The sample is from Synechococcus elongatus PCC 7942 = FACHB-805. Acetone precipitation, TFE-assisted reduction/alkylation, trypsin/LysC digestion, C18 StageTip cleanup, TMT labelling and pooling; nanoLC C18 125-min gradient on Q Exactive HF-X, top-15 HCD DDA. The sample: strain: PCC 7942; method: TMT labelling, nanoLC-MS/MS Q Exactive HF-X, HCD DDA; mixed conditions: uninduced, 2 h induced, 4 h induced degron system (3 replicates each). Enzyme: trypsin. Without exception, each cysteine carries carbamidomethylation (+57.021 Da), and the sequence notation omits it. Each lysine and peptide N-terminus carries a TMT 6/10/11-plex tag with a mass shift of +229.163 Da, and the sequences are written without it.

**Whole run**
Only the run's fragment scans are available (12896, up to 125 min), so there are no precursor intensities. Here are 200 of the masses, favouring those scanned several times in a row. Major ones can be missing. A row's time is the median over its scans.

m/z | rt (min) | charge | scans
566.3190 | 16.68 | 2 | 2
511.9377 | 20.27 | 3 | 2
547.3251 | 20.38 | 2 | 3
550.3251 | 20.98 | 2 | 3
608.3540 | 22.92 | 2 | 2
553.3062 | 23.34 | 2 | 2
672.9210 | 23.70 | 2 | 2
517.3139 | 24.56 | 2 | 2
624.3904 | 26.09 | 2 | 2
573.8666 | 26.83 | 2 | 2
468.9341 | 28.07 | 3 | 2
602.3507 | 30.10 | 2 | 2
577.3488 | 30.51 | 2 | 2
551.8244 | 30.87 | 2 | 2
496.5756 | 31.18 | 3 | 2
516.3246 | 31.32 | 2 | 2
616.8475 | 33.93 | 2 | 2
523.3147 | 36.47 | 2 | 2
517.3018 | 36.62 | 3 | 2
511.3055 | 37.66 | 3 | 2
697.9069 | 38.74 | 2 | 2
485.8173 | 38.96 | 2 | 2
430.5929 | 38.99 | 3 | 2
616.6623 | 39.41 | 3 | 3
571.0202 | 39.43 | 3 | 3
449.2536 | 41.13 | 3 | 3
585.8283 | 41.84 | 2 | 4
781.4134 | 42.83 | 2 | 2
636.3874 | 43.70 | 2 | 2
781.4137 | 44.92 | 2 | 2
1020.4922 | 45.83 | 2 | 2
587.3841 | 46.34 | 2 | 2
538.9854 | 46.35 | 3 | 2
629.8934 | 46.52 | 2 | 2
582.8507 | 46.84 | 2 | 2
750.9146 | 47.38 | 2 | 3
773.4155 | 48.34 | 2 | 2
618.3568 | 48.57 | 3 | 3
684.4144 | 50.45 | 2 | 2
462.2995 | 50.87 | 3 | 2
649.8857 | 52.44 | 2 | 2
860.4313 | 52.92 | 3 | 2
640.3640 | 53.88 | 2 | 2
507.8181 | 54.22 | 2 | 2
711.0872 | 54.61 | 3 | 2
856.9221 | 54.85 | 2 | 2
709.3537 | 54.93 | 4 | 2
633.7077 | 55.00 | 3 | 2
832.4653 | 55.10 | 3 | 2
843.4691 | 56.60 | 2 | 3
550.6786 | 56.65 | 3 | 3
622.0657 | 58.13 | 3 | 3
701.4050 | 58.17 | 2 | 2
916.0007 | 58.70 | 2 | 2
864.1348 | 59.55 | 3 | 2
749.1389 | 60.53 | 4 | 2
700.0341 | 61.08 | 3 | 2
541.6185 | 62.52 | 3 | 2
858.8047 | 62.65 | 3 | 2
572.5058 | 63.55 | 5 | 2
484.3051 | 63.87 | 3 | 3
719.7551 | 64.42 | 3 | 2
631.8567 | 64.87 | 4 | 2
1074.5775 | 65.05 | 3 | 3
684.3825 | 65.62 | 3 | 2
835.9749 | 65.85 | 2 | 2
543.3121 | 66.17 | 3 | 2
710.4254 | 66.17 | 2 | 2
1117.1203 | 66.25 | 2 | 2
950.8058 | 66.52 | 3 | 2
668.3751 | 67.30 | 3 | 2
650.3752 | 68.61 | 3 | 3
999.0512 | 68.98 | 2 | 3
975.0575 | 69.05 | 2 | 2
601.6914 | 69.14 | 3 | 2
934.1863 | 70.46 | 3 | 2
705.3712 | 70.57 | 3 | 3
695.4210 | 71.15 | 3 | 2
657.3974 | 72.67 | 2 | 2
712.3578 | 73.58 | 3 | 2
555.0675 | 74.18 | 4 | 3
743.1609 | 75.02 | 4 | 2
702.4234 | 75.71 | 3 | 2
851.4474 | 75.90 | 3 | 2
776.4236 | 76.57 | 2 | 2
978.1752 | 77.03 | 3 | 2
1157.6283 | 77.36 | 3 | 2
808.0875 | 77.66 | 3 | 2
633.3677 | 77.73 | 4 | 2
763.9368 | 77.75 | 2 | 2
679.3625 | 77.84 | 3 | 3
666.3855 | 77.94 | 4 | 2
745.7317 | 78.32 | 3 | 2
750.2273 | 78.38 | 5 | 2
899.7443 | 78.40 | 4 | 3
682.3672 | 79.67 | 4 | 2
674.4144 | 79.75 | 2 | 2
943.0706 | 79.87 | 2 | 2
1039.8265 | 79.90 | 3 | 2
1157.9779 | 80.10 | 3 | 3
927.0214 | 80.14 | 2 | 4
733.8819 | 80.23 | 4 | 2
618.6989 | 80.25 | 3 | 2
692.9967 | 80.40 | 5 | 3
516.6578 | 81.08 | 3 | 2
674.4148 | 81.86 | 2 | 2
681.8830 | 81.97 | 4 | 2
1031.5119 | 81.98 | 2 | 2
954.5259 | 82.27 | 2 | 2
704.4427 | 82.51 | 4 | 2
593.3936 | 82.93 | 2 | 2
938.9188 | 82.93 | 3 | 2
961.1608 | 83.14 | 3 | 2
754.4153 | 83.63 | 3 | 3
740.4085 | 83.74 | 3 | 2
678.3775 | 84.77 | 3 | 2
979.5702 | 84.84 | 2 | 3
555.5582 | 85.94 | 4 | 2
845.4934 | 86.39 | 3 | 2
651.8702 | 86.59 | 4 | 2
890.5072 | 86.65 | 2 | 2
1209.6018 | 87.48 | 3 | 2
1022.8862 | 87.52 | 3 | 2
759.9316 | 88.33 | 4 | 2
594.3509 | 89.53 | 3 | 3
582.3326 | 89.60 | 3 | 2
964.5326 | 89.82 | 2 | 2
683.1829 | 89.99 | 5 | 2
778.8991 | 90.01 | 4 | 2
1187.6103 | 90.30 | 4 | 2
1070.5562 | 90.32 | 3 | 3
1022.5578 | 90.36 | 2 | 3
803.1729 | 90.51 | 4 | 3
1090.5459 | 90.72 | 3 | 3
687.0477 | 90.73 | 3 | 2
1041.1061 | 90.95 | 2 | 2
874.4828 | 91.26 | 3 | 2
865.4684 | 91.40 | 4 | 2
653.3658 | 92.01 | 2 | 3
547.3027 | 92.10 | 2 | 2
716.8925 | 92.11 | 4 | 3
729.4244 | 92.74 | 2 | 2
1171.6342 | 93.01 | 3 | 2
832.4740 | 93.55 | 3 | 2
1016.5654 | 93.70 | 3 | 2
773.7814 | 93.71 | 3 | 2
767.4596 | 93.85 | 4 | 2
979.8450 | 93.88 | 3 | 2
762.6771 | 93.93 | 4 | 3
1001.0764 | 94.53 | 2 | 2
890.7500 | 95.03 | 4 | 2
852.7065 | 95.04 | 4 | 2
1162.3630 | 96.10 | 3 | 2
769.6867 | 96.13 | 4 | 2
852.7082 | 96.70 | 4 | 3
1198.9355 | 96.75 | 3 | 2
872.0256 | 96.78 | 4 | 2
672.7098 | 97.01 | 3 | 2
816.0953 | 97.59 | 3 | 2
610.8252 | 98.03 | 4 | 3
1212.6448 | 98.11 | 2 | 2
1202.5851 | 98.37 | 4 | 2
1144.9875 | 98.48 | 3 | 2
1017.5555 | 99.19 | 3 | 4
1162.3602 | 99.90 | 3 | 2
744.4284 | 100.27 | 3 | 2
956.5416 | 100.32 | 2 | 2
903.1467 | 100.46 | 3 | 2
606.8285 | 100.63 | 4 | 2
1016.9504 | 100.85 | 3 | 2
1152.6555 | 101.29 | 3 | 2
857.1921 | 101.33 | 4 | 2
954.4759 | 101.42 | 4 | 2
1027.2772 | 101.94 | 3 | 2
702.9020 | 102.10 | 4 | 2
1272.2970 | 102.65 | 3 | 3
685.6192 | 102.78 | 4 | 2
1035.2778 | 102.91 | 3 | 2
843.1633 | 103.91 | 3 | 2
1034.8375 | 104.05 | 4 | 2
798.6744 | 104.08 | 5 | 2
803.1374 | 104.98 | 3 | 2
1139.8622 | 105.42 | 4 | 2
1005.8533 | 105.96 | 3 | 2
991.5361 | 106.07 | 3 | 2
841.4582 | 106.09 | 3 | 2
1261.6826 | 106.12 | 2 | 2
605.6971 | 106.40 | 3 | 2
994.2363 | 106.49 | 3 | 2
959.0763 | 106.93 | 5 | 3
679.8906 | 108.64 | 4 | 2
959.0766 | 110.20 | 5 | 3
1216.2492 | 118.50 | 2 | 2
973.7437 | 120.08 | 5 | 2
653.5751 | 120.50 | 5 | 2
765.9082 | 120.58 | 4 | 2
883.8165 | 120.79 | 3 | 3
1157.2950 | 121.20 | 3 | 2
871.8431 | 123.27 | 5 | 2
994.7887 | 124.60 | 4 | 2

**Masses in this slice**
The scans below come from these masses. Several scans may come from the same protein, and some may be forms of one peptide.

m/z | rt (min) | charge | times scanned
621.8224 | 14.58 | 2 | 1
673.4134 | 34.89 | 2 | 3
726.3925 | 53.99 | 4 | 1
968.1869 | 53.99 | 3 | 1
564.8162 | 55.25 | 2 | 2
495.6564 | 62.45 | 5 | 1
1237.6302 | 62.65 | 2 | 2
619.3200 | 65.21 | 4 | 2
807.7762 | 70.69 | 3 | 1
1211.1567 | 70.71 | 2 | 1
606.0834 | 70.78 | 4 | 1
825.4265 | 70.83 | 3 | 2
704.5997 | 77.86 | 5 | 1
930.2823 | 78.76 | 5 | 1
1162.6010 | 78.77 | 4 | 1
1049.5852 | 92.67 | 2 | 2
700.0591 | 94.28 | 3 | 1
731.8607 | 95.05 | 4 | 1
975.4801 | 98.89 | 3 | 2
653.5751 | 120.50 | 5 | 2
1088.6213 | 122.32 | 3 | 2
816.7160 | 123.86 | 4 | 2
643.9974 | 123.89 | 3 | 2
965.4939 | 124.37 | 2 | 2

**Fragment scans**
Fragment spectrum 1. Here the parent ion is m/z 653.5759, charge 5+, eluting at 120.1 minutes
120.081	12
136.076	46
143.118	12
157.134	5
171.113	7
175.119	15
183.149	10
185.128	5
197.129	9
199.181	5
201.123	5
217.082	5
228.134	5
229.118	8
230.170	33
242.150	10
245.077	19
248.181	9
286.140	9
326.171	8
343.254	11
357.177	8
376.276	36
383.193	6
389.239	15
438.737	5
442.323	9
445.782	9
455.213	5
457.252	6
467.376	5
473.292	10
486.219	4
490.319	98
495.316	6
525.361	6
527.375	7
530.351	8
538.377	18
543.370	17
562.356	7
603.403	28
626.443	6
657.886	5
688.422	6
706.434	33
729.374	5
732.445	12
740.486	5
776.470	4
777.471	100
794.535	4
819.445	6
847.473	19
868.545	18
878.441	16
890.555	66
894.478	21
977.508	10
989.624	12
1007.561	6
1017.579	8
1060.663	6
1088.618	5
Ion assignments:
  376.276 y1 +K
  490.319 y2 +N
  603.403 y3 +I
  732.445 y4 +E
  847.473 y5 +D
  1017.579 y7 +GL
  1088.618 y8 +A
  343.254 b1 +I
  442.323 b2 +V
  543.370 b3 +T
  706.434 b4 +Y
  777.471 b5 +A
  890.555 b6 +L
  989.624 b7 +V
  1060.663 b8 +A
  473.292 y2-NH3
  525.361 b3-H2O
  688.422 b4-H2O
  143.118 internal VA-CO
  157.134 internal AL-CO
  171.113 internal VA
  185.128 internal AL
  201.123 internal VT
  217.082 internal DE-CO
  228.134 internal IN
  229.118 internal ID
  242.150 internal LAG
  245.077 internal DE
  286.140 internal GLD
  326.171 internal PID
  357.177 internal EIN
  383.193 internal GPID
  455.213 internal PIDE
  136.076 Imm-Y
  230.170 whole tag
Match: IVTYALVAGGTGPIDEYLLAGLDEINK
Confidence in the match: probable, 90%

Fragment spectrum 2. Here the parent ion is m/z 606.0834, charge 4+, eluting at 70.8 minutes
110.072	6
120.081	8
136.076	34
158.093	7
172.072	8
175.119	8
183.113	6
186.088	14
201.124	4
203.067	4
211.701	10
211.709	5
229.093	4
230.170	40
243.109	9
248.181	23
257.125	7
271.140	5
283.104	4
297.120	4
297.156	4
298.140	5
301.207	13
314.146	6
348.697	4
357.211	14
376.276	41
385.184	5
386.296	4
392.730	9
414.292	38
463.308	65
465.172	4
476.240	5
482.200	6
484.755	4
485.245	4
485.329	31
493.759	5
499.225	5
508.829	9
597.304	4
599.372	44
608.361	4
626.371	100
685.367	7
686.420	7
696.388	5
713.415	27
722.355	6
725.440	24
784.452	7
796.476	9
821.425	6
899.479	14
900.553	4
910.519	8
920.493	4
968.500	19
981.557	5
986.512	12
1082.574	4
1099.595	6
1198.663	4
Ion assignments:
  376.276 y1 +K
  463.308 y2 +S
  626.371 y3 +Y
  725.440 y4 +V
  796.476 y5 +A
  910.519 y6 +N
  981.557 y7 +A
  301.207 b1 +A
  414.292 b2 +L
  485.329 b3 +A
  599.372 b4 +N
  713.415 b5 +N
  784.452 b6 +A
  899.479 b7 +D
  986.512 b8 +S
  1099.595 b9 +L
  1198.663 b10 +V
  608.361 y3-H2O
  696.388 b5-NH3
  968.500 b8-H2O
  1082.574 b9-NH3
  386.296 a2
  158.093 internal AN-CO
  172.072 internal NG
  183.113 internal SL-H2O
  186.088 internal AN
  201.124 internal SL
  203.067 internal DS
  229.093 internal NN
  243.109 internal NGA
  257.125 internal AAN
  271.140 internal VNG
  314.146 internal NGAA
  136.076 Imm-Y
  230.170 whole tag
Match: ALANNADSLVNGAANAVYSK
Confidence in the match: confident, 99%

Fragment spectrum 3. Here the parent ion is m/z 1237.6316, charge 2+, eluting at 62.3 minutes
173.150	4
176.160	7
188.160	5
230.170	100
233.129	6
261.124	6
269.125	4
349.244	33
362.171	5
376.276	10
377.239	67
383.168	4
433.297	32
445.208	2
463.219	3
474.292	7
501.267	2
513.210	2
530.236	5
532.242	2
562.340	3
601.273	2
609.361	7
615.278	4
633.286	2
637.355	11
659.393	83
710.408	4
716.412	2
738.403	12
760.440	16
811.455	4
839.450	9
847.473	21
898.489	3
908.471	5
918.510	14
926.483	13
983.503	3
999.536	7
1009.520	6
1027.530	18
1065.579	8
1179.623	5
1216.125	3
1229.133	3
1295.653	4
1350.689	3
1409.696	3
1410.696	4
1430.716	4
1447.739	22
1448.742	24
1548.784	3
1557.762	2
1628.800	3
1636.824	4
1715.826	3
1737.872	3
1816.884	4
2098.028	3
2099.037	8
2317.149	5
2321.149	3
Ion assignments:
  376.276 y1 +K
  433.297 y2 +G
  562.340 y3 +E
  659.393 y4 +P
  760.440 y5 +T
  847.473 y6 +S
  918.510 y7 +A
  1065.579 y8 +F
  1179.623 y9 +N
  1350.689 y11 +GN
  1447.739 y12 +P
  1548.784 y13 +T
  2098.028 y18
  377.239 b1 +F
  474.292 b2 +P
  637.355 b3 +Y
  738.403 b4 +T
  839.450 b5 +T
  926.483 b6 +S
  1027.530 b7 +T
  1295.653 b10 +PGN
  1409.696 b11 +N
  1430.716 y12-NH3
  908.471 b6-H2O
  1009.520 b7-H2O
  349.244 a1
  609.361 a3
  710.408 a4
  811.455 a5
  898.489 a6
  999.536 a7
  233.129 internal PY-CO
  261.124 internal PY
  269.125 internal PGN
  362.171 internal PYT
  383.168 internal PGNN
  463.219 internal PYTT
  530.236 internal PGNNF
  601.273 internal PGNNFA
  230.170 whole tag
  1410.696 b11 M+1
  1448.742 y12 M+1
Match: FPYTTSTPGNNFASTPEGK
Confidence in the match: confident, 99%

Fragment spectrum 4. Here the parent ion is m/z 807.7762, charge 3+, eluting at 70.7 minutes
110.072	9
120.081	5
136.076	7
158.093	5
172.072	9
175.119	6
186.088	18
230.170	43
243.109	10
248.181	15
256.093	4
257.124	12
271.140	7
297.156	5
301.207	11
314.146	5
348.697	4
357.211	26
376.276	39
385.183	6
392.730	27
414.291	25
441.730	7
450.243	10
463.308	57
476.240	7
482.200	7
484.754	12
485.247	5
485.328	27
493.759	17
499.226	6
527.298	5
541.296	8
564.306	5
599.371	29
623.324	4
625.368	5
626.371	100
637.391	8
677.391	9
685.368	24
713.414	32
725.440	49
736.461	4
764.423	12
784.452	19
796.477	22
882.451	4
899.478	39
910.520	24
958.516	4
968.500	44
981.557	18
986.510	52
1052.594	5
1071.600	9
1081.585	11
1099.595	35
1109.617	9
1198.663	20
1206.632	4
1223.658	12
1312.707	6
The same neutral mass as scan 2, at another charge and at about the same time. The peaks in common include that scan's b10, y1, y2, y3, y4, y5, y6 and y7.
Ion assignments:
  376.276 y1 +K
  463.308 y2 +S
  626.371 y3 +Y
  725.440 y4 +V
  796.477 y5 +A
  910.520 y6 +N
  981.557 y7 +A
  1052.594 y8 +A
  1109.617 y9 +G
  1223.658 y10 +N
  301.207 b1 +A
  414.291 b2 +L
  485.328 b3 +A
  599.371 b4 +N
  713.414 b5 +N
  784.452 b6 +A
  899.478 b7 +D
  986.510 b8 +S
  1099.595 b9 +L
  1198.663 b10 +V
  1312.707 b11 +N
  1206.632 y10-NH3
  882.451 b7-NH3
  968.500 b8-H2O
  1081.585 b9-H2O
  958.516 a8
  1071.600 a9
  158.093 internal AN-CO
  172.072 internal NG
  186.088 internal AN
  243.109 internal NGA
  257.124 internal AAN
  271.140 internal VNG
  314.146 internal NGAA
  136.076 Imm-Y
  230.170 whole tag
Match: ALANNADSLVNGAANAVYSK
Confidence in the match: confident, 99%

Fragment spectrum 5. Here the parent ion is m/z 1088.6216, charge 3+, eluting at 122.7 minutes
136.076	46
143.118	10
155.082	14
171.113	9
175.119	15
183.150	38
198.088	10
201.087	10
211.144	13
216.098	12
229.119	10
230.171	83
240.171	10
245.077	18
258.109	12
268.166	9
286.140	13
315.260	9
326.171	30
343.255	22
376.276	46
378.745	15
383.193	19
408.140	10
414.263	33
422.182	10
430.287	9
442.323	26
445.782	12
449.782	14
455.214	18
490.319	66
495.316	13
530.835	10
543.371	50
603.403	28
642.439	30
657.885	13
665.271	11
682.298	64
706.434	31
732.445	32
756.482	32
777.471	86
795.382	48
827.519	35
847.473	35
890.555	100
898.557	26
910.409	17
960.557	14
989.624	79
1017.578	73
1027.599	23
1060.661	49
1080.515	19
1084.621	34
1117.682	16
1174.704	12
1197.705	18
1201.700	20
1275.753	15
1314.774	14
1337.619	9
The same neutral mass as scan 1, in a different charge state, but 3 min later. The peaks in common include that scan's b7, b8, y1, y2, y3, y4, y5 and y7.
Ion assignments:
  376.276 y1 +K
  490.319 y2 +N
  603.403 y3 +I
  732.445 y4 +E
  847.473 y5 +D
  960.557 y6 +L
  1017.578 y7 +G
  1201.700 y9 +LA
  1314.774 y10 +L
  343.255 b1 +I
  442.323 b2 +V
  543.371 b3 +T
  706.434 b4 +Y
  777.471 b5 +A
  890.555 b6 +L
  989.624 b7 +V
  1060.661 b8 +A
  1117.682 b9 +G
  1174.704 b10 +G
  1275.753 b11 +T
  315.260 a1
  143.118 internal VA-CO
  155.082 internal GP
  171.113 internal VA
  183.150 internal PI-CO
  198.088 internal GGT-H2O
  211.144 internal PI
  216.098 internal GGT
  229.119 internal ID
  245.077 internal DE
  268.166 internal GPI
  286.140 internal GLD
  326.171 internal PID
  383.193 internal GPID
  408.140 internal DEY
  455.214 internal PIDE
  136.076 Imm-Y
  230.171 whole tag
Match: IVTYALVAGGTGPIDEYLLAGLDEINK
Confidence in the match: probable, 90%
Likely also present: VTLVNAAEGLNTTIDVADDTYILDAAEEQGIDLPYSCR (4+, m/z 1089.55): y1 175.119, y3 422.182, b2 430.287, b4 642.439, y5 682.298, b5 756.482, y6 795.382, b6 827.519, b7 898.557, y7 910.409, b8 1027.599, y9 1080.515, b9 1084.621, b10 1197.705, y11 1337.619

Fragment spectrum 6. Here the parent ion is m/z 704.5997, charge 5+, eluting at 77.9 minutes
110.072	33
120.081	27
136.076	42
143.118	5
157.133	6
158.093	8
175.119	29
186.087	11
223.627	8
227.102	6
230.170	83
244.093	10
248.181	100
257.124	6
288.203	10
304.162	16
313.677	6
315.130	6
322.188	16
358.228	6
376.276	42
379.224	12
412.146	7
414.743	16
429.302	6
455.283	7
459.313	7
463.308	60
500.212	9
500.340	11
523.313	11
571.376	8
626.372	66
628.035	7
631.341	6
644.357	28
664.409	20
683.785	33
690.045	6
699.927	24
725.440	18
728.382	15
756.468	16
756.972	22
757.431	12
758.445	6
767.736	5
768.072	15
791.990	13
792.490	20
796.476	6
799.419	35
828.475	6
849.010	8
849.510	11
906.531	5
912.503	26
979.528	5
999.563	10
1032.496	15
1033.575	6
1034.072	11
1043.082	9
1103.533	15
Relative to scan 4, the neutral mass is about 1097.66 Da heavier. The peaks in common include scan 4's y1, y2, y3, y4 and y5.
Ion assignments:
  376.276 y1 +K
  463.308 y2 +S
  626.372 y3 +Y
  725.440 y4 +V
  796.476 y5 +A
  358.228 b1 +Q
  644.357 b5
  828.475 b7 +LA
  664.409 b10++ +AAK
  699.927 b11++ +A
  756.468 b12++ +L
  791.990 b13++ +A
  849.010 b14++ +N
  1033.575 b18-H2O++
  1034.072 b18-NH3++
  257.124 internal AAN
  500.340 internal AAK
  571.376 internal AAAK
  136.076 Imm-Y
  230.170 whole tag
  756.972 b12++ M+1
  792.490 b13++ M+1
  849.510 b14++ M+1
Match: QAASGLAAAKALANNADSLVNGAANAVYSK
Confidence in the match: probable, 90%

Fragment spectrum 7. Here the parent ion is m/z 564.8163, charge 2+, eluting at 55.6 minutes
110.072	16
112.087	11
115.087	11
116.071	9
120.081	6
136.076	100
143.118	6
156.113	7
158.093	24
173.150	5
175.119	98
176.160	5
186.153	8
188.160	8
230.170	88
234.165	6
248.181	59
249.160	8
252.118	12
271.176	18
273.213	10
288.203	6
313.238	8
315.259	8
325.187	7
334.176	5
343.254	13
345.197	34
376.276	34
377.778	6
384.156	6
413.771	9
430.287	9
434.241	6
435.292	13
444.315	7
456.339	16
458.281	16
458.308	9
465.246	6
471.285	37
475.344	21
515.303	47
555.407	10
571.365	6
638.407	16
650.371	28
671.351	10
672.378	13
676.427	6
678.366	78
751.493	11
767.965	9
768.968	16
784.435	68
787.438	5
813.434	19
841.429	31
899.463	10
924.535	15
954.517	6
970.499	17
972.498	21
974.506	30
Ion assignments:
  175.119 y1 +R
  288.203 y2 +L
  671.351 y5 +GYY
  784.435 y6 +I
  345.197 b1 +D
  458.281 b2 +I
  515.303 b3 +G
  678.366 b4 +Y
  841.429 b5 +Y
  954.517 b6 +L
  158.093 y1-NH3
  271.176 y2-NH3
  434.241 y3-NH3
  430.287 a2
  650.371 a4
  813.434 a5
  334.176 internal IGY
  384.156 internal GYY
  112.087 Imm-R-NH3
  136.076 Imm-Y
  230.170 whole tag
Match: DIGYYLR
Confidence in the match: confident, 99%

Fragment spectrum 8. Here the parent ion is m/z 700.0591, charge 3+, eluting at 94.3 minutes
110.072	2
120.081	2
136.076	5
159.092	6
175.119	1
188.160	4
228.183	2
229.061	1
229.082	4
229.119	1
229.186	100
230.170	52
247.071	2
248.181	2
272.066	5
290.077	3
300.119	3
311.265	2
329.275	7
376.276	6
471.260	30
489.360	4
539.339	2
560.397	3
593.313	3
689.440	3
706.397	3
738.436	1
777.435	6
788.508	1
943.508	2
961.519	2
Ion assignments:
  376.276 y1 +K
  489.360 y2 +L
  560.397 y3 +A
  689.440 y4 +E
  788.508 y5 +V
  593.313 b3 +TFD
  706.397 b4 +L
  777.435 b5 +A
  961.519 b7 +PS
  943.508 b7-H2O
  120.081 Imm-F
  136.076 Imm-Y
  159.092 Imm-W
  230.170 whole tag
Match: TFDLAPSWYVEALK
Confidence in the match: confident, 99%

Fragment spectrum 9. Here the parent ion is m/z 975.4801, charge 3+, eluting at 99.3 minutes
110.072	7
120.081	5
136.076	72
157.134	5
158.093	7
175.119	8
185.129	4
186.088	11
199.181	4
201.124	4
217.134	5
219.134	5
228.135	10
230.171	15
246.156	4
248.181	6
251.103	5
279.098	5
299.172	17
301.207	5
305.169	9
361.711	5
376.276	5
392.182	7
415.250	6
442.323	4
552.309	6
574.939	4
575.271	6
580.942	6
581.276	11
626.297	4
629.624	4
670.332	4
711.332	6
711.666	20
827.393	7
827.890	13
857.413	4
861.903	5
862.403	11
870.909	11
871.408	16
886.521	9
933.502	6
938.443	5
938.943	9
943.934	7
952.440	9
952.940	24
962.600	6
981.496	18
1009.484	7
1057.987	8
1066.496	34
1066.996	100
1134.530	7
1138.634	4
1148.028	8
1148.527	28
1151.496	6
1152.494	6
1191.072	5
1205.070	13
Ion assignments:
  219.134 y2 +LS
  301.207 b1 +A
  415.250 b2 +N
  552.309 b3 +H
  305.169 b4++ +G
  361.711 b5++ +L
  981.496 b8 +SGD
  670.332 b11++ +SRD
  827.393 b14++ +EAN
  870.909 b15++ +S
  952.440 b16++ +Y
  1066.496 b18++ +ID
  1148.028 b19++ +Y
  201.124 y2-H2O
  861.903 b15-H2O++
  862.403 b15-NH3++
  943.934 b16-NH3++
  1057.987 b18-NH3++
  299.172 internal INA
  392.182 internal YID
  110.072 Imm-H
  136.076 Imm-Y
  230.171 whole tag
  827.890 b14++ M+1
  871.408 b15++ M+1
Match: ANHGLSGDSRDEANSYIDYLINALS
Confidence in the match: confident, 99%

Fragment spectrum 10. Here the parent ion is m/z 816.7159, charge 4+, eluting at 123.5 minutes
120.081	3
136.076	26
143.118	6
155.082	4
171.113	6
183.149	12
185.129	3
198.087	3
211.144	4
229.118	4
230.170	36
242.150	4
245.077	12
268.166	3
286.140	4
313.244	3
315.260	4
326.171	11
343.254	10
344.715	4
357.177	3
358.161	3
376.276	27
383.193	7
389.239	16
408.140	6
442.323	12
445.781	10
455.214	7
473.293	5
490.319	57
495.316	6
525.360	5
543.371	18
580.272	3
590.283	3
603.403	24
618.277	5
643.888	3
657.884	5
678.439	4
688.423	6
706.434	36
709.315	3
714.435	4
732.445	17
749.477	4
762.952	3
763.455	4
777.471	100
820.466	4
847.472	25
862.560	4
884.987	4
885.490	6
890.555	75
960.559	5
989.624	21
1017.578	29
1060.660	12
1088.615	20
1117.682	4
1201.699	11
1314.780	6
Same neutral mass as scan 5, in a different charge state. Shared peaks include that scan's y2, y3, y4, y5, y6, y7, y9 and y10.
Ion assignments:
  376.276 y1 +K
  490.319 y2 +N
  603.403 y3 +I
  732.445 y4 +E
  847.472 y5 +D
  960.559 y6 +L
  1017.578 y7 +G
  1088.615 y8 +A
  1201.699 y9 +L
  1314.780 y10 +L
  343.254 b1 +I
  442.323 b2 +V
  543.371 b3 +T
  706.434 b4 +Y
  777.471 b5 +A
  890.555 b6 +L
  989.624 b7 +V
  1060.660 b8 +A
  1117.682 b9 +G
  473.293 y2-NH3
  714.435 y4-H2O
  525.360 b3-H2O
  688.423 b4-H2O
  315.260 a1
  678.439 a4
  749.477 a5
  862.560 a6
  143.118 internal VA-CO
  155.082 internal GP
  171.113 internal VA
  183.149 internal PI-CO
  185.129 internal AL
  211.144 internal PI
  229.118 internal ID
  242.150 internal LAG
  245.077 internal DE
  268.166 internal GPI
  286.140 internal GLD
  326.171 internal PID
  357.177 internal EIN
  358.161 internal IDE
  383.193 internal GPID
  408.140 internal DEY
  455.214 internal PIDE
  618.277 internal PIDEY
  136.076 Imm-Y
  230.170 whole tag
Match: IVTYALVAGGTGPIDEYLLAGLDEINK
Confidence in the match: confident, 99%

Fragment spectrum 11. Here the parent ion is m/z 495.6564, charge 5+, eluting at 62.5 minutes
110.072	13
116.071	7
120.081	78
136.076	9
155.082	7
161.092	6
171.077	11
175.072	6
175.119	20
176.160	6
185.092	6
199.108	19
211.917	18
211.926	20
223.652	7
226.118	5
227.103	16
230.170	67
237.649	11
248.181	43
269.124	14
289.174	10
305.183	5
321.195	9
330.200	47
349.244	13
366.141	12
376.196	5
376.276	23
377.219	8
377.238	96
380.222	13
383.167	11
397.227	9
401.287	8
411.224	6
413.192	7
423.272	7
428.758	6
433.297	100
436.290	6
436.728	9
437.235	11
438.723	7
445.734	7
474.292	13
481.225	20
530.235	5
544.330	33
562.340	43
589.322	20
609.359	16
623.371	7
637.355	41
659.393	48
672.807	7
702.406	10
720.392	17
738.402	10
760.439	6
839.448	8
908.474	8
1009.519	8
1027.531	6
Same neutral mass as scan 3, in a different charge state and at about the same time. Recurring here: scan 3's b4, b5, b7, y1, y2, y3, y4 and y5.
Ion assignments:
  376.276 y1 +K
  433.297 y2 +G
  562.340 y3 +E
  659.393 y4 +P
  330.200 y4++
  760.439 y5 +T
  377.238 b1 +F
  474.292 b2 +P
  637.355 b3 +Y
  738.402 b4 +T
  839.448 b5 +T
  1027.531 b7 +ST
  544.330 y3-H2O
  321.195 y4-H2O++
  720.392 b4-H2O
  908.474 b6-H2O
  1009.519 b7-H2O
  349.244 a1
  609.359 a3
  155.082 internal PG
  199.108 internal TP
  227.103 internal PE
  269.124 internal PGN
  383.167 internal PGNN
  530.235 internal PGNNF
  120.081 Imm-F
  136.076 Imm-Y
  230.170 whole tag
Match: FPYTTSTPGNNFASTPEGK
Confidence in the match: confident, 99%

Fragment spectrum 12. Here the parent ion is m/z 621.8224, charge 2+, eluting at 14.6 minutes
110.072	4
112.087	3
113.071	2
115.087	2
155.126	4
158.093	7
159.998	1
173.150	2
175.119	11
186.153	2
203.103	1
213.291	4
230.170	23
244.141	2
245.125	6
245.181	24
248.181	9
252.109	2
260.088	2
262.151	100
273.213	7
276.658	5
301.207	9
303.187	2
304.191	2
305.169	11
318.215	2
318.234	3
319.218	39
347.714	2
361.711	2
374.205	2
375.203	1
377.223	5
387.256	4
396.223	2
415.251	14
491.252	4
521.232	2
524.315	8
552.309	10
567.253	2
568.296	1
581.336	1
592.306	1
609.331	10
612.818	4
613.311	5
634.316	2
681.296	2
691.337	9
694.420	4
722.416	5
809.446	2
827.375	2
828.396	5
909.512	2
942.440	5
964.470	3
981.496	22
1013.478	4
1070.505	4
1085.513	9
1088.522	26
Against scan 9, the neutral mass is about 1681.79 Da lighter. Shared peaks include that scan's b1, b2, b3, b5++ and b8.
Ion assignments:
  175.119 y1 +R
  262.151 y2 +S
  521.232 y5 +SGD
  634.316 y6 +L
  691.337 y7 +G
  828.396 y8 +H
  942.440 y9 +N
  301.207 b1 +A
  415.251 b2 +N
  552.309 b3 +H
  609.331 b4 +G
  722.416 b5 +L
  361.711 b5++
  809.446 b6 +S
  981.496 b8 +GD
  491.252 b8++
  158.093 y1-NH3
  244.141 y2-H2O
  245.125 y2-NH3
  592.306 b4-NH3
  396.223 b6-H2O++
  964.470 b8-NH3
  273.213 a1
  387.256 a2
  524.315 a3
  581.336 a4
  694.420 a5
  612.818 precursor-H2O++
  613.311 precursor-NH3++
  252.109 internal NH
  260.088 internal SGD
  110.072 Imm-H
  112.087 Imm-R-NH3
  230.170 whole tag
Match: ANHGLSGDSR
Confidence in the match: confident, 99%

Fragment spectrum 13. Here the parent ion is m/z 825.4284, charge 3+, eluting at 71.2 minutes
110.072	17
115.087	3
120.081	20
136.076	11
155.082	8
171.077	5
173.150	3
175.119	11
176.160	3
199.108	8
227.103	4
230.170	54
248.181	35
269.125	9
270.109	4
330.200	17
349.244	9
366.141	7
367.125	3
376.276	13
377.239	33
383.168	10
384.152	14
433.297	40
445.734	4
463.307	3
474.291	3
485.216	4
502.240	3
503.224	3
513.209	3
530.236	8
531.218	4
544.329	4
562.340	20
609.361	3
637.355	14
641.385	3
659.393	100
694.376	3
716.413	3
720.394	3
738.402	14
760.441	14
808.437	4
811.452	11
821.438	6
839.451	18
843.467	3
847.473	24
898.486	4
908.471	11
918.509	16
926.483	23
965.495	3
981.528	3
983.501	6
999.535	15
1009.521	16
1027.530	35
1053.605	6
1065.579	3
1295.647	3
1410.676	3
The same neutral mass as scan 3, at another charge, but 9 min later. Recurring here: that scan's y1, y2, y3, y4, y5, y6, y7 and y8.
Ion assignments:
  376.276 y1 +K
  433.297 y2 +G
  562.340 y3 +E
  659.393 y4 +P
  330.200 y4++
  760.441 y5 +T
  847.473 y6 +S
  918.509 y7 +A
  1065.579 y8 +F
  377.239 b1 +F
  474.291 b2 +P
  637.355 b3 +Y
  738.402 b4 +T
  839.451 b5 +T
  926.483 b6 +S
  1027.530 b7 +T
  1295.647 b10 +PGN
  544.329 y3-H2O
  641.385 y4-H2O
  720.394 b4-H2O
  821.438 b5-H2O
  908.471 b6-H2O
  1009.521 b7-H2O
  349.244 a1
  609.361 a3
  811.452 a5
  898.486 a6
  999.535 a7
  155.082 internal PG
  199.108 internal TP
  227.103 internal PE
  269.125 internal PGN
  383.168 internal PGNN
  530.236 internal PGNNF
  120.081 Imm-F
  136.076 Imm-Y
  230.170 whole tag
Match: FPYTTSTPGNNFASTPEGK
Confidence in the match: confident, 99%

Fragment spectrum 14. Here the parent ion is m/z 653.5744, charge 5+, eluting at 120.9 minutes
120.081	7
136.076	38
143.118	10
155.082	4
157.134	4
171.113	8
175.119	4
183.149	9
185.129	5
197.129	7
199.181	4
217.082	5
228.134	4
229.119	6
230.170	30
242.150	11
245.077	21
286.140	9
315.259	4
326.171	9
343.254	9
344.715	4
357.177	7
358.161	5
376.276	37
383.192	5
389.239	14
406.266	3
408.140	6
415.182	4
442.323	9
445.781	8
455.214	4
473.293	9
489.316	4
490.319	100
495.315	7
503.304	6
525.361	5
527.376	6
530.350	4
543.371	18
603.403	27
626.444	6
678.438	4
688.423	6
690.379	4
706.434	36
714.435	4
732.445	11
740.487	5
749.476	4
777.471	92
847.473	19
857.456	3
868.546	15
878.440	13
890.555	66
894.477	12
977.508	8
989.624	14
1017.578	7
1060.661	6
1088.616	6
Same neutral mass as scan 10, at another charge, but 3 min earlier. The peaks in common include that scan's b8, y1, y2, y3, y4, y5, y7 and y8.
Ion assignments:
  376.276 y1 +K
  490.319 y2 +N
  603.403 y3 +I
  732.445 y4 +E
  847.473 y5 +D
  1017.578 y7 +GL
  1088.616 y8 +A
  343.254 b1 +I
  442.323 b2 +V
  543.371 b3 +T
  706.434 b4 +Y
  777.471 b5 +A
  890.555 b6 +L
  989.624 b7 +V
  1060.661 b8 +A
  473.293 y2-NH3
  714.435 y4-H2O
  525.361 b3-H2O
  688.423 b4-H2O
  315.259 a1
  678.438 a4
  749.476 a5
  143.118 internal VA-CO
  155.082 internal GP
  157.134 internal AL-CO
  171.113 internal VA
  185.129 internal AL
  217.082 internal DE-CO
  228.134 internal IN
  229.119 internal ID
  242.150 internal LAG
  245.077 internal DE
  286.140 internal GLD
  326.171 internal PID
  357.177 internal EIN
  358.161 internal IDE
  383.192 internal GPID
  408.140 internal DEY
  415.182 internal GLDE
  455.214 internal PIDE
  136.076 Imm-Y
  230.170 whole tag
Match: IVTYALVAGGTGPIDEYLLAGLDEINK
Confidence in the match: confident, 99%

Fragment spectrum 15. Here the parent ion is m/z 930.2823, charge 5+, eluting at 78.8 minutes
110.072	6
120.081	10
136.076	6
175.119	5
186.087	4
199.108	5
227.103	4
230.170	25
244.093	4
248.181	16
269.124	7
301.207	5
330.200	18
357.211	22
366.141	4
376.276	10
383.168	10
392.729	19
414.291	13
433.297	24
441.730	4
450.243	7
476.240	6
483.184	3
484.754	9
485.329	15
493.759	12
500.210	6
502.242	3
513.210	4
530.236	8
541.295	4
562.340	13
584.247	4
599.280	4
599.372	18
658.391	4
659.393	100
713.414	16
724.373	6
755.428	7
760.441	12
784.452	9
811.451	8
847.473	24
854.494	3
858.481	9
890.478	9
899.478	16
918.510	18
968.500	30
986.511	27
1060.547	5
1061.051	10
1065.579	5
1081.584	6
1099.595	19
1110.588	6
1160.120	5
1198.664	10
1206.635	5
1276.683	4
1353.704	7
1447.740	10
Against scan 13, this peptide measures about 2173.11 Da heavier. Recurring here: that scan's y2, y3, y4, y4++, y5, y6, y7 and y8.
Ion assignments:
  376.276 y1 +K
  433.297 y2 +G
  562.340 y3 +E
  659.393 y4 +P
  330.200 y4++
  760.441 y5 +T
  847.473 y6 +S
  918.510 y7 +A
  1065.579 y8 +F
  1447.740 y12
  724.373 y12++
  301.207 b1 +A
  414.291 b2 +L
  485.329 b3 +A
  599.372 b4 +N
  713.414 b5 +N
  784.452 b6 +A
  899.478 b7 +D
  986.511 b8 +S
  1099.595 b9 +L
  1198.664 b10 +V
  968.500 b8-H2O
  1081.584 b9-H2O
  186.087 internal AN
  199.108 internal TP
  227.103 internal PE
  269.124 internal PGN
  383.168 internal PGNN
  530.236 internal PGNNF
  755.428 internal YSKF
  120.081 Imm-F
  136.076 Imm-Y
  230.170 whole tag
Match: ALANNADSLVNGAANAVYSKFPYTTSTPGNNFASTPEGK
Confidence in the match: confident, 99%

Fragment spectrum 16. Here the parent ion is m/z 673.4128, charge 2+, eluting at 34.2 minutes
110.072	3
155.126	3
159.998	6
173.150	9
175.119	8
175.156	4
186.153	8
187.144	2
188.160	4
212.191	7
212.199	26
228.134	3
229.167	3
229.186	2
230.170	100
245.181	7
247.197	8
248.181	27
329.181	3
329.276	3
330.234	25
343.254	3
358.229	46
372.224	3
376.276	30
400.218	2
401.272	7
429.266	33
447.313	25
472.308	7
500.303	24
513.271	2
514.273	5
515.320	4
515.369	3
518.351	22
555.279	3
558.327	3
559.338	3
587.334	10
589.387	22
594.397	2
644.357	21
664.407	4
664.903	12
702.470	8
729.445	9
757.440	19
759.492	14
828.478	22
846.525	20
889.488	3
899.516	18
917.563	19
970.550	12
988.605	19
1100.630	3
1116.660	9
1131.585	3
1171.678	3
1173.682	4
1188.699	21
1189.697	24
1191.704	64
Against scan 6, the neutral mass is about 2173.15 Da lighter. Shared peaks include scan 6's b1, b5, b7 and y1.
Ion assignments:
  376.276 y1 +K
  447.313 y2 +A
  518.351 y3 +A
  589.387 y4 +A
  702.470 y5 +L
  759.492 y6 +G
  846.525 y7 +S
  917.563 y8 +A
  988.605 y9 +A
  358.229 b1 +Q
  429.266 b2 +A
  500.303 b3 +A
  587.334 b4 +S
  644.357 b5 +G
  757.440 b6 +L
  828.478 b7 +A
  899.516 b8 +A
  970.550 b9 +A
  330.234 a1
  401.272 a2
  472.308 a3
  559.338 a4
  729.445 a6
  664.407 precursor-H2O++
  664.903 precursor-NH3++
  329.181 internal ASGL
  230.170 whole tag
Match: QAASGLAAAK
Confidence in the match: confident, 99%

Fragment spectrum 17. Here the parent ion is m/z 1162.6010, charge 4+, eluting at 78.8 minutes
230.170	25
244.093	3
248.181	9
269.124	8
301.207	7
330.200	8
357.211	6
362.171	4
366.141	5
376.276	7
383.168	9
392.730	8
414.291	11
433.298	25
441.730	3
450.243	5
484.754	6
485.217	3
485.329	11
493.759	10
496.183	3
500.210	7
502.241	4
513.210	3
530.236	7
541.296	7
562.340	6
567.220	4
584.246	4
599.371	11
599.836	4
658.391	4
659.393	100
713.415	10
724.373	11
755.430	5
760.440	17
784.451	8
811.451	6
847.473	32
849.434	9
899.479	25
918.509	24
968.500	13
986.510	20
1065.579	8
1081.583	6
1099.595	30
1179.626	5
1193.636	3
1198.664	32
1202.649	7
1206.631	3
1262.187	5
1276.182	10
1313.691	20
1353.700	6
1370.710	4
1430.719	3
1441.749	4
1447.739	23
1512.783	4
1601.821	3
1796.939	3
The same neutral mass as scan 15, at another charge and at about the same time. Shared peaks include that scan's y4, y4++, y5, y6, y7, y8, y12 and y12++.
Ion assignments:
  376.276 y1 +K
  433.298 y2 +G
  562.340 y3 +E
  659.393 y4 +P
  330.200 y4++
  760.440 y5 +T
  847.473 y6 +S
  918.509 y7 +A
  1065.579 y8 +F
  1179.626 y9 +N
  1447.739 y12 +PGN
  724.373 y12++
  301.207 b1 +A
  414.291 b2 +L
  485.329 b3 +A
  599.371 b4 +N
  713.415 b5 +N
  784.451 b6 +A
  899.479 b7 +D
  986.510 b8 +S
  1099.595 b9 +L
  1198.664 b10 +V
  1430.719 y12-NH3
  968.500 b8-H2O
  1081.583 b9-H2O
  1193.636 b20-NH3++
  269.124 internal PGN
  362.171 internal PYT
  383.168 internal PGNN
  530.236 internal PGNNF
  755.430 internal YSKF
  230.170 whole tag
Match: ALANNADSLVNGAANAVYSKFPYTTSTPGNNFASTPEGK
Confidence in the match: confident, 99%

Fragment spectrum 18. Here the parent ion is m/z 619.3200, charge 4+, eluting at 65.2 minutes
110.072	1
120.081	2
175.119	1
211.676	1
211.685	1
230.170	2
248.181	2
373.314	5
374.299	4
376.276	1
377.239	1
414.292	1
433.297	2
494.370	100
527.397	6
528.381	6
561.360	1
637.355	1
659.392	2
The same neutral mass as scan 3, in a different charge state, but 3 min later. Recurring here: scan 3's b1, b3, y1, y2 and y4.
Ion assignments:
  376.276 y1 +K
  433.297 y2 +G
  659.392 y4 +PE
  377.239 b1 +F
  637.355 b3 +PY
  120.081 Imm-F
  230.170 whole tag
Match: FPYTTSTPGNNFASTPEGK
Confidence in the match: probable, 90%

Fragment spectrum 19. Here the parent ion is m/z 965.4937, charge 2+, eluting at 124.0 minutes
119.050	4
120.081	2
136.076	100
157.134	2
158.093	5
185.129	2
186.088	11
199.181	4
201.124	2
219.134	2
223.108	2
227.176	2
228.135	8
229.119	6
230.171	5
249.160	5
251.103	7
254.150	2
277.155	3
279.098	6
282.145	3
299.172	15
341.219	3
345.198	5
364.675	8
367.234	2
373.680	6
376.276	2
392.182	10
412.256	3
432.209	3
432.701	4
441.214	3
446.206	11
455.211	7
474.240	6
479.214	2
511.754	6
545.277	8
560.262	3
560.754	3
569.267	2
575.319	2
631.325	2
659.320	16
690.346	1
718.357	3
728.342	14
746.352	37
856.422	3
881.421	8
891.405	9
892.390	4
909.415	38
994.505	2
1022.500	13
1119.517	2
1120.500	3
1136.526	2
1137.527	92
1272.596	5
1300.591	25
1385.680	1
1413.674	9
Ion assignments:
  219.134 y2 +LS
  345.198 b1 +D
  474.240 b2 +E
  545.277 b3 +A
  659.320 b4 +N
  746.352 b5 +S
  909.415 b6 +Y
  1022.500 b7 +I
  1137.527 b8 +D
  1300.591 b9 +Y
  1413.674 b10 +L
  201.124 y2-H2O
  728.342 b5-H2O
  891.405 b6-H2O
  892.390 b6-NH3
  1119.517 b8-H2O
  1120.500 b8-NH3
  631.325 a4
  718.357 a5
  881.421 a6
  994.505 a7
  1272.596 a9
  1385.680 a10
  157.134 internal AL-CO
  158.093 internal AN-CO
  185.129 internal AL
  186.088 internal AN
  199.181 internal LI-CO
  223.108 internal SY-CO
  227.176 internal LI
  228.135 internal IN
  229.119 internal ID
  249.160 internal YI-CO
  251.103 internal SY
  277.155 internal YI
  279.098 internal DY
  299.172 internal INA
  341.219 internal LIN
  392.182 internal YID
  412.256 internal LINA
  479.214 internal SYID
  136.076 Imm-Y
  230.171 whole tag
Match: DEANSYIDYLINALS
Confidence in the match: confident, 99%

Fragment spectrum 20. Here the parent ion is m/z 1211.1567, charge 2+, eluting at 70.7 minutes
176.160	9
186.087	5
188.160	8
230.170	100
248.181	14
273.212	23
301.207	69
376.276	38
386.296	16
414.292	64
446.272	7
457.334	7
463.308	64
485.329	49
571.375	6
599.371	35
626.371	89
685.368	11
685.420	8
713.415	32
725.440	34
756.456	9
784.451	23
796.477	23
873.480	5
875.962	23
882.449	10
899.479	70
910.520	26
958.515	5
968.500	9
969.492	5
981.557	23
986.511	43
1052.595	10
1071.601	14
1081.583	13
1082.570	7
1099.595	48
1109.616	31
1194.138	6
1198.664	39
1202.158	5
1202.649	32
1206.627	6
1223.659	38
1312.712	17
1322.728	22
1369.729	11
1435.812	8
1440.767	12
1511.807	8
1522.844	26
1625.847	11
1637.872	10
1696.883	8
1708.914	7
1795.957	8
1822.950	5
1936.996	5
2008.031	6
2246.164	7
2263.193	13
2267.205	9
The same neutral mass as scan 2, in a different charge state and at about the same time. Shared peaks include scan 2's b10, y1, y2, y3, y4, y5, y6 and y7.
Ion assignments:
  376.276 y1 +K
  463.308 y2 +S
  626.371 y3 +Y
  725.440 y4 +V
  796.477 y5 +A
  910.520 y6 +N
  981.557 y7 +A
  1052.595 y8 +A
  1109.616 y9 +G
  1223.659 y10 +N
  1322.728 y11 +V
  1435.812 y12 +L
  1522.844 y13 +S
  1637.872 y14 +D
  1708.914 y15 +A
  1822.950 y16 +N
  1936.996 y17 +N
  2008.031 y18 +A
  301.207 b1 +A
  414.292 b2 +L
  485.329 b3 +A
  599.371 b4 +N
  713.415 b5 +N
  784.451 b6 +A
  899.479 b7 +D
  986.511 b8 +S
  1099.595 b9 +L
  1198.664 b10 +V
  1312.712 b11 +N
  1369.729 b12 +G
  1440.767 b13 +A
  1511.807 b14 +A
  1625.847 b15 +N
  1696.883 b16 +A
  1795.957 b17 +V
  1206.627 y10-NH3
  882.449 b7-NH3
  968.500 b8-H2O
  969.492 b8-NH3
  1081.583 b9-H2O
  1082.570 b9-NH3
  273.212 a1
  386.296 a2
  457.334 a3
  571.375 a4
  685.420 a5
  756.456 a6
  958.515 a8
  1071.601 a9
  1202.158 precursor-H2O++
  1202.649 precursor-NH3++
  186.087 internal AN
  230.170 whole tag
Match: ALANNADSLVNGAANAVYSK
Confidence in the match: confident, 99%

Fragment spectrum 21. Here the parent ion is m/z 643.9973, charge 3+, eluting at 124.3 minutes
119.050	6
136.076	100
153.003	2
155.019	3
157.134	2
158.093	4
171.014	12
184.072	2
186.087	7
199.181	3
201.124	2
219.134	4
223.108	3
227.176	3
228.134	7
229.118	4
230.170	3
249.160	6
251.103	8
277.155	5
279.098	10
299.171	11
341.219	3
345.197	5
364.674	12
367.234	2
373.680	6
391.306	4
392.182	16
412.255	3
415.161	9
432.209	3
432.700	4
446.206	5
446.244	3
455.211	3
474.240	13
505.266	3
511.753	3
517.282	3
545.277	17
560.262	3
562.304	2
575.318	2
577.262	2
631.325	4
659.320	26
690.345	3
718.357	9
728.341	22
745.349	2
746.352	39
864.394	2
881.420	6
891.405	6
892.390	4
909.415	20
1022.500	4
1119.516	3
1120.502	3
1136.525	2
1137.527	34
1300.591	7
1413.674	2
The same neutral mass as scan 19, in a different charge state and at about the same time. Shared peaks include scan 19's b4, b5, b6, b7, b8, b9, b10 and y2.
Ion assignments:
  219.134 y2 +LS
  345.197 b1 +D
  474.240 b2 +E
  545.277 b3 +A
  659.320 b4 +N
  746.352 b5 +S
  909.415 b6 +Y
  1022.500 b7 +I
  1137.527 b8 +D
  1300.591 b9 +Y
  1413.674 b10 +L
  201.124 y2-H2O
  728.341 b5-H2O
  891.405 b6-H2O
  892.390 b6-NH3
  1119.516 b8-H2O
  1120.502 b8-NH3
  446.244 a2
  517.282 a3
  631.325 a4
  718.357 a5
  881.420 a6
  158.093 internal AN-CO
  186.087 internal AN
  199.181 internal LI-CO
  223.108 internal SY-CO
  227.176 internal LI
  228.134 internal IN
  229.118 internal ID
  249.160 internal YI-CO
  251.103 internal SY
  277.155 internal YI
  279.098 internal DY
  299.171 internal INA
  341.219 internal LIN
  392.182 internal YID
  412.255 internal LINA
  505.266 internal IDYL
  136.076 Imm-Y
  230.170 whole tag
Match: DEANSYIDYLINALS
Confidence in the match: confident, 99%

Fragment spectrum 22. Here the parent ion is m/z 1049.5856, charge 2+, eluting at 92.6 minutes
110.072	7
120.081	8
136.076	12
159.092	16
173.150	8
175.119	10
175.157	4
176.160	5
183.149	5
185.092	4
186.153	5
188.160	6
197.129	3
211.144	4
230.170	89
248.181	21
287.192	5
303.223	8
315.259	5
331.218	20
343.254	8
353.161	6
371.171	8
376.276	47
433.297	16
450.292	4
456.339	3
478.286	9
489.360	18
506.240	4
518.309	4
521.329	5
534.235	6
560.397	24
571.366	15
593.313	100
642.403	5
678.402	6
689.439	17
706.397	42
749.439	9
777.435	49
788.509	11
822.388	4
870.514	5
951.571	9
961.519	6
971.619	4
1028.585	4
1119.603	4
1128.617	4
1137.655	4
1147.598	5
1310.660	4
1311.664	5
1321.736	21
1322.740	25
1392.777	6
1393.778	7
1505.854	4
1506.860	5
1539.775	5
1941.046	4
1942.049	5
Same neutral mass as scan 8, in a different charge state, but 2 min earlier. Shared peaks include scan 8's b4, b5, b7, y1, y2, y3, y4 and y5.
Ion assignments:
  376.276 y1 +K
  489.360 y2 +L
  560.397 y3 +A
  689.439 y4 +E
  788.509 y5 +V
  951.571 y6 +Y
  1137.655 y7 +W
  1321.736 y9 +PS
  1392.777 y10 +A
  1505.854 y11 +L
  331.218 b1 +T
  478.286 b2 +F
  593.313 b3 +D
  706.397 b4 +L
  777.435 b5 +A
  961.519 b7 +PS
  1147.598 b8 +W
  1310.660 b9 +Y
  303.223 a1
  450.292 a2
  678.402 a4
  749.439 a5
  1119.603 a8
  185.092 internal PS
  353.161 internal PSW-H2O
  371.171 internal PSW
  534.235 internal PSWY
  120.081 Imm-F
  136.076 Imm-Y
  159.092 Imm-W
  230.170 whole tag
  1311.664 b9 M+1
  1322.740 y9 M+1
  1393.778 y10 M+1
  1506.860 y11 M+1
Match: TFDLAPSWYVEALK
Confidence in the match: confident, 99%

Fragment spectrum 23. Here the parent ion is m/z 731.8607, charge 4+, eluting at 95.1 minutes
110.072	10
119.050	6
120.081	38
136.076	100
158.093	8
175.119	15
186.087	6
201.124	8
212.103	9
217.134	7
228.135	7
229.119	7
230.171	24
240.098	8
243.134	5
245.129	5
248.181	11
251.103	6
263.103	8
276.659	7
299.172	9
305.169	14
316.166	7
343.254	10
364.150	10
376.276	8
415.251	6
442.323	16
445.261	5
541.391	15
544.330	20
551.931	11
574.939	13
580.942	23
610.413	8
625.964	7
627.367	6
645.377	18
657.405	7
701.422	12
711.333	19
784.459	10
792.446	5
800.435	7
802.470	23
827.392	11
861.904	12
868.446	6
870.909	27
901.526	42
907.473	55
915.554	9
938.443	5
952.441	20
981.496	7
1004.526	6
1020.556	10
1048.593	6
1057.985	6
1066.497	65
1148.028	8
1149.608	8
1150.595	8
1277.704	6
The same neutral mass as scan 9, at another charge, but 4 min earlier. Shared peaks include scan 9's b2, b4++, b8, b14++, b15++, b16++, b18++ and b19++.
Ion assignments:
  415.251 b2 +AN
  276.659 b3++ +H
  305.169 b4++ +G
  981.496 b8
  827.392 b14++
  551.931 b14+++
  870.909 b15++ +S
  580.942 b15+++
  952.441 b16++ +Y
  1066.497 b18++ +ID
  711.333 b18+++
  1148.028 b19++ +Y
  201.124 y2-H2O
  1004.526 y9-NH3
  861.904 b15-H2O++
  1057.985 b18-NH3++
  299.172 internal INA
  110.072 Imm-H
  136.076 Imm-Y
  230.171 whole tag
Match: ANHGLSGDSRDEANSYIDYLINALS
Confidence in the match: probable, 90%
Likely also present: IVVCTIQTFPFALQAVR (3+, m/z 731.42): y1 175.119, b2 442.323, b3 541.391, y6 657.405, b4 701.422, b5 802.470, y8 901.526, b6 915.554, y9 1048.593, y11 1277.704

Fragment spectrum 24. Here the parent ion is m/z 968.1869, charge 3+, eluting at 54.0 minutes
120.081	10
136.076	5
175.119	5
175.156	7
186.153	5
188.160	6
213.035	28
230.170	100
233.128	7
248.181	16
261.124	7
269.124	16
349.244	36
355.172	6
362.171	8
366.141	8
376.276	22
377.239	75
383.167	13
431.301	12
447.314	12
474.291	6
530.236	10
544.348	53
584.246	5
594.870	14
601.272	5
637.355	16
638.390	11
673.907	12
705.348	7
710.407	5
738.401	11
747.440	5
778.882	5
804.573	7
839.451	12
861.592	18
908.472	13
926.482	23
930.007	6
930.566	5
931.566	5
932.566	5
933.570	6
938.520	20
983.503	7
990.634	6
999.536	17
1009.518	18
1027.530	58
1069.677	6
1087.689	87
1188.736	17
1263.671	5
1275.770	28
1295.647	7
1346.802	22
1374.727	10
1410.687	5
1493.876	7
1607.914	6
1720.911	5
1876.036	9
Relative to scan 13, the neutral mass is about 428.28 Da heavier. The peaks in common include scan 13's b2, b3, b4, b5, b6, b7, b10 and y1. Shifted by that mass, divided by the ion's charge: that scan's y2 to 861.592 (y4 here), y3 to 990.634 (y5 here), y4 to 1087.689 (y6 here), y4++ to 544.348 (y6++ here), y5 to 1188.736 (y7 here).
Ion assignments:
  376.276 y1 +K
  447.314 y2 +A
  804.573 y3 +K
  861.592 y4 +G
  431.301 y4++
  990.634 y5 +E
  1087.689 y6 +P
  544.348 y6++
  1188.736 y7 +T
  594.870 y7++
  1275.770 y8 +S
  638.390 y8++
  1346.802 y9 +A
  673.907 y9++
  1493.876 y10 +F
  747.440 y10++
  1607.914 y11 +N
  1876.036 y14 +PGN
  938.520 y14++
  1263.671 y20++
  377.239 b1 +F
  474.291 b2 +P
  637.355 b3 +Y
  738.401 b4 +T
  839.451 b5 +T
  926.482 b6 +S
  1027.530 b7 +T
  1295.647 b10 +PGN
  1069.677 y6-H2O
  930.007 y14-NH3++
  908.472 b6-H2O
  1009.518 b7-H2O
  349.244 a1
  710.407 a4
  999.536 a7
  233.128 internal PY-CO
  261.124 internal PY
  269.124 internal PGN
  362.171 internal PYT
  383.167 internal PGNN
  530.236 internal PGNNF
  601.272 internal PGNNFA
  120.081 Imm-F
  136.076 Imm-Y
  230.170 whole tag
Match: FPYTTSTPGNNFASTPEGKAK
Confidence in the match: confident, 99%

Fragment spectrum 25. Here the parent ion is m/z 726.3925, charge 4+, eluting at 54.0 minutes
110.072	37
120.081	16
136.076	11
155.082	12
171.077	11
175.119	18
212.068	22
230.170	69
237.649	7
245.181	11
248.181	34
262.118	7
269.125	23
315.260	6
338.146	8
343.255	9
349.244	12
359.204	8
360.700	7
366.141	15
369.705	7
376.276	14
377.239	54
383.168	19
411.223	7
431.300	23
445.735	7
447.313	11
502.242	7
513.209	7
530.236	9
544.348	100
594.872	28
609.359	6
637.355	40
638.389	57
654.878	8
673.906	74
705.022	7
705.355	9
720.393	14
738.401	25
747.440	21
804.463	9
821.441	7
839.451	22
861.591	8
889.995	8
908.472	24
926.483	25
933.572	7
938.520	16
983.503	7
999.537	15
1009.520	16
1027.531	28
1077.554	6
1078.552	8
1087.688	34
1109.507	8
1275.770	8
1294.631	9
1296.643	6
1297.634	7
The same neutral mass as scan 24, at another charge and at about the same time. The peaks in common include scan 24's y6, y6++, y7++, y8, y8++, y9++, y10++ and y14++.
Ion assignments:
  376.276 y1 +K
  447.313 y2 +A
  861.591 y4 +GK
  431.300 y4++
  1087.688 y6 +PE
  544.348 y6++
  594.872 y7++ +T
  1275.770 y8 +S
  638.389 y8++
  673.906 y9++ +A
  747.440 y10++ +F
  804.463 y11++ +N
  889.995 y13++ +GN
  938.520 y14++ +P
  377.239 b1 +F
  637.355 b3 +PY
  738.401 b4 +T
  839.451 b5 +T
  926.483 b6 +S
  1027.531 b7 +T
  720.393 b4-H2O
  821.441 b5-H2O
  908.472 b6-H2O
  1009.520 b7-H2O
  349.244 a1
  609.359 a3
  999.537 a7
  155.082 internal PG
  262.118 internal NF
  269.125 internal PGN
  383.168 internal PGNN
  530.236 internal PGNNF
  120.081 Imm-F
  136.076 Imm-Y
  230.170 whole tag
Match: FPYTTSTPGNNFASTPEGKAK
Confidence in the match: confident, 99%

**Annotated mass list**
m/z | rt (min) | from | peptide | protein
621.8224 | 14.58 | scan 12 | ANHGLSGDSR | cpcA1 (or a close relative)
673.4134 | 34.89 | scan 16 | QAASGLAAAK | cpcA1 (or a close relative)
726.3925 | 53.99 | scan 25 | FPYTTSTPGNNFASTPEGKAK | cpcA1 (or a close relative)
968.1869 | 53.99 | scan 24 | FPYTTSTPGNNFASTPEGKAK | cpcA1 (or a close relative)
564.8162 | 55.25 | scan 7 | DIGYYLR | cpcA1 (or a close relative)
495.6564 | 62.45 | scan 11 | FPYTTSTPGNNFASTPEGK | cpcA1 (or a close relative)
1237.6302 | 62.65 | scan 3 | FPYTTSTPGNNFASTPEGK | cpcA1 (or a close relative)
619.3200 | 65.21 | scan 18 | FPYTTSTPGNNFASTPEGK | cpcA1 (or a close relative)
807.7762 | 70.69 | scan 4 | ALANNADSLVNGAANAVYSK | cpcA1 (or a close relative)
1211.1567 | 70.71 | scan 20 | ALANNADSLVNGAANAVYSK | cpcA1 (or a close relative)
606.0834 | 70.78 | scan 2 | ALANNADSLVNGAANAVYSK | cpcA1 (or a close relative)
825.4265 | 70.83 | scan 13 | FPYTTSTPGNNFASTPEGK | cpcA1 (or a close relative)
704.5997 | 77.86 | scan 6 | QAASGLAAAKALANNADSLVNGAANAVYSK | cpcA1 (or a close relative)
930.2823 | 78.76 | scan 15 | ALANNADSLVNGAANAVYSKFPYTTSTPGNNFASTPEGK | cpcA1 (or a close relative)
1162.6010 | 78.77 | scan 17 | ALANNADSLVNGAANAVYSKFPYTTSTPGNNFASTPEGK | cpcA1 (or a close relative)
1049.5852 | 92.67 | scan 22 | TFDLAPSWYVEALK | cpcA1 (or a close relative)
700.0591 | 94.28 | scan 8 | TFDLAPSWYVEALK | cpcA1 (or a close relative)
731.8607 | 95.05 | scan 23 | ANHGLSGDSRDEANSYIDYLINALS | cpcA1 (or a close relative)
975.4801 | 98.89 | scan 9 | ANHGLSGDSRDEANSYIDYLINALS | cpcA1 (or a close relative)
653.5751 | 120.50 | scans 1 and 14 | IVTYALVAGGTGPIDEYLLAGLDEINK | cpcA1 (or a close relative)
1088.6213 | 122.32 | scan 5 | IVTYALVAGGTGPIDEYLLAGLDEINK | cpcA1 (or a close relative)
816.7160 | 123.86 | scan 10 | IVTYALVAGGTGPIDEYLLAGLDEINK | cpcA1 (or a close relative)
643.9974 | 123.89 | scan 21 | DEANSYIDYLINALS | cpcA1 (or a close relative)
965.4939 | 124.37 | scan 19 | DEANSYIDYLINALS | cpcA1 (or a close relative)

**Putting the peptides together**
- Scans 1, 2, 3, 4, 5, 6, 7, 8, 9, 10, 11, 12, 13, 14, 15, 16, 17, 18, 19, 20, 21, 22, 23, 24 and 25: 12 peptides of C-phycocyanin alpha subunit (cpcA1, P13530). These scans cover residues 34-84, 88-135 and 139-163 of its 163 residues. Each could also come from a close relative.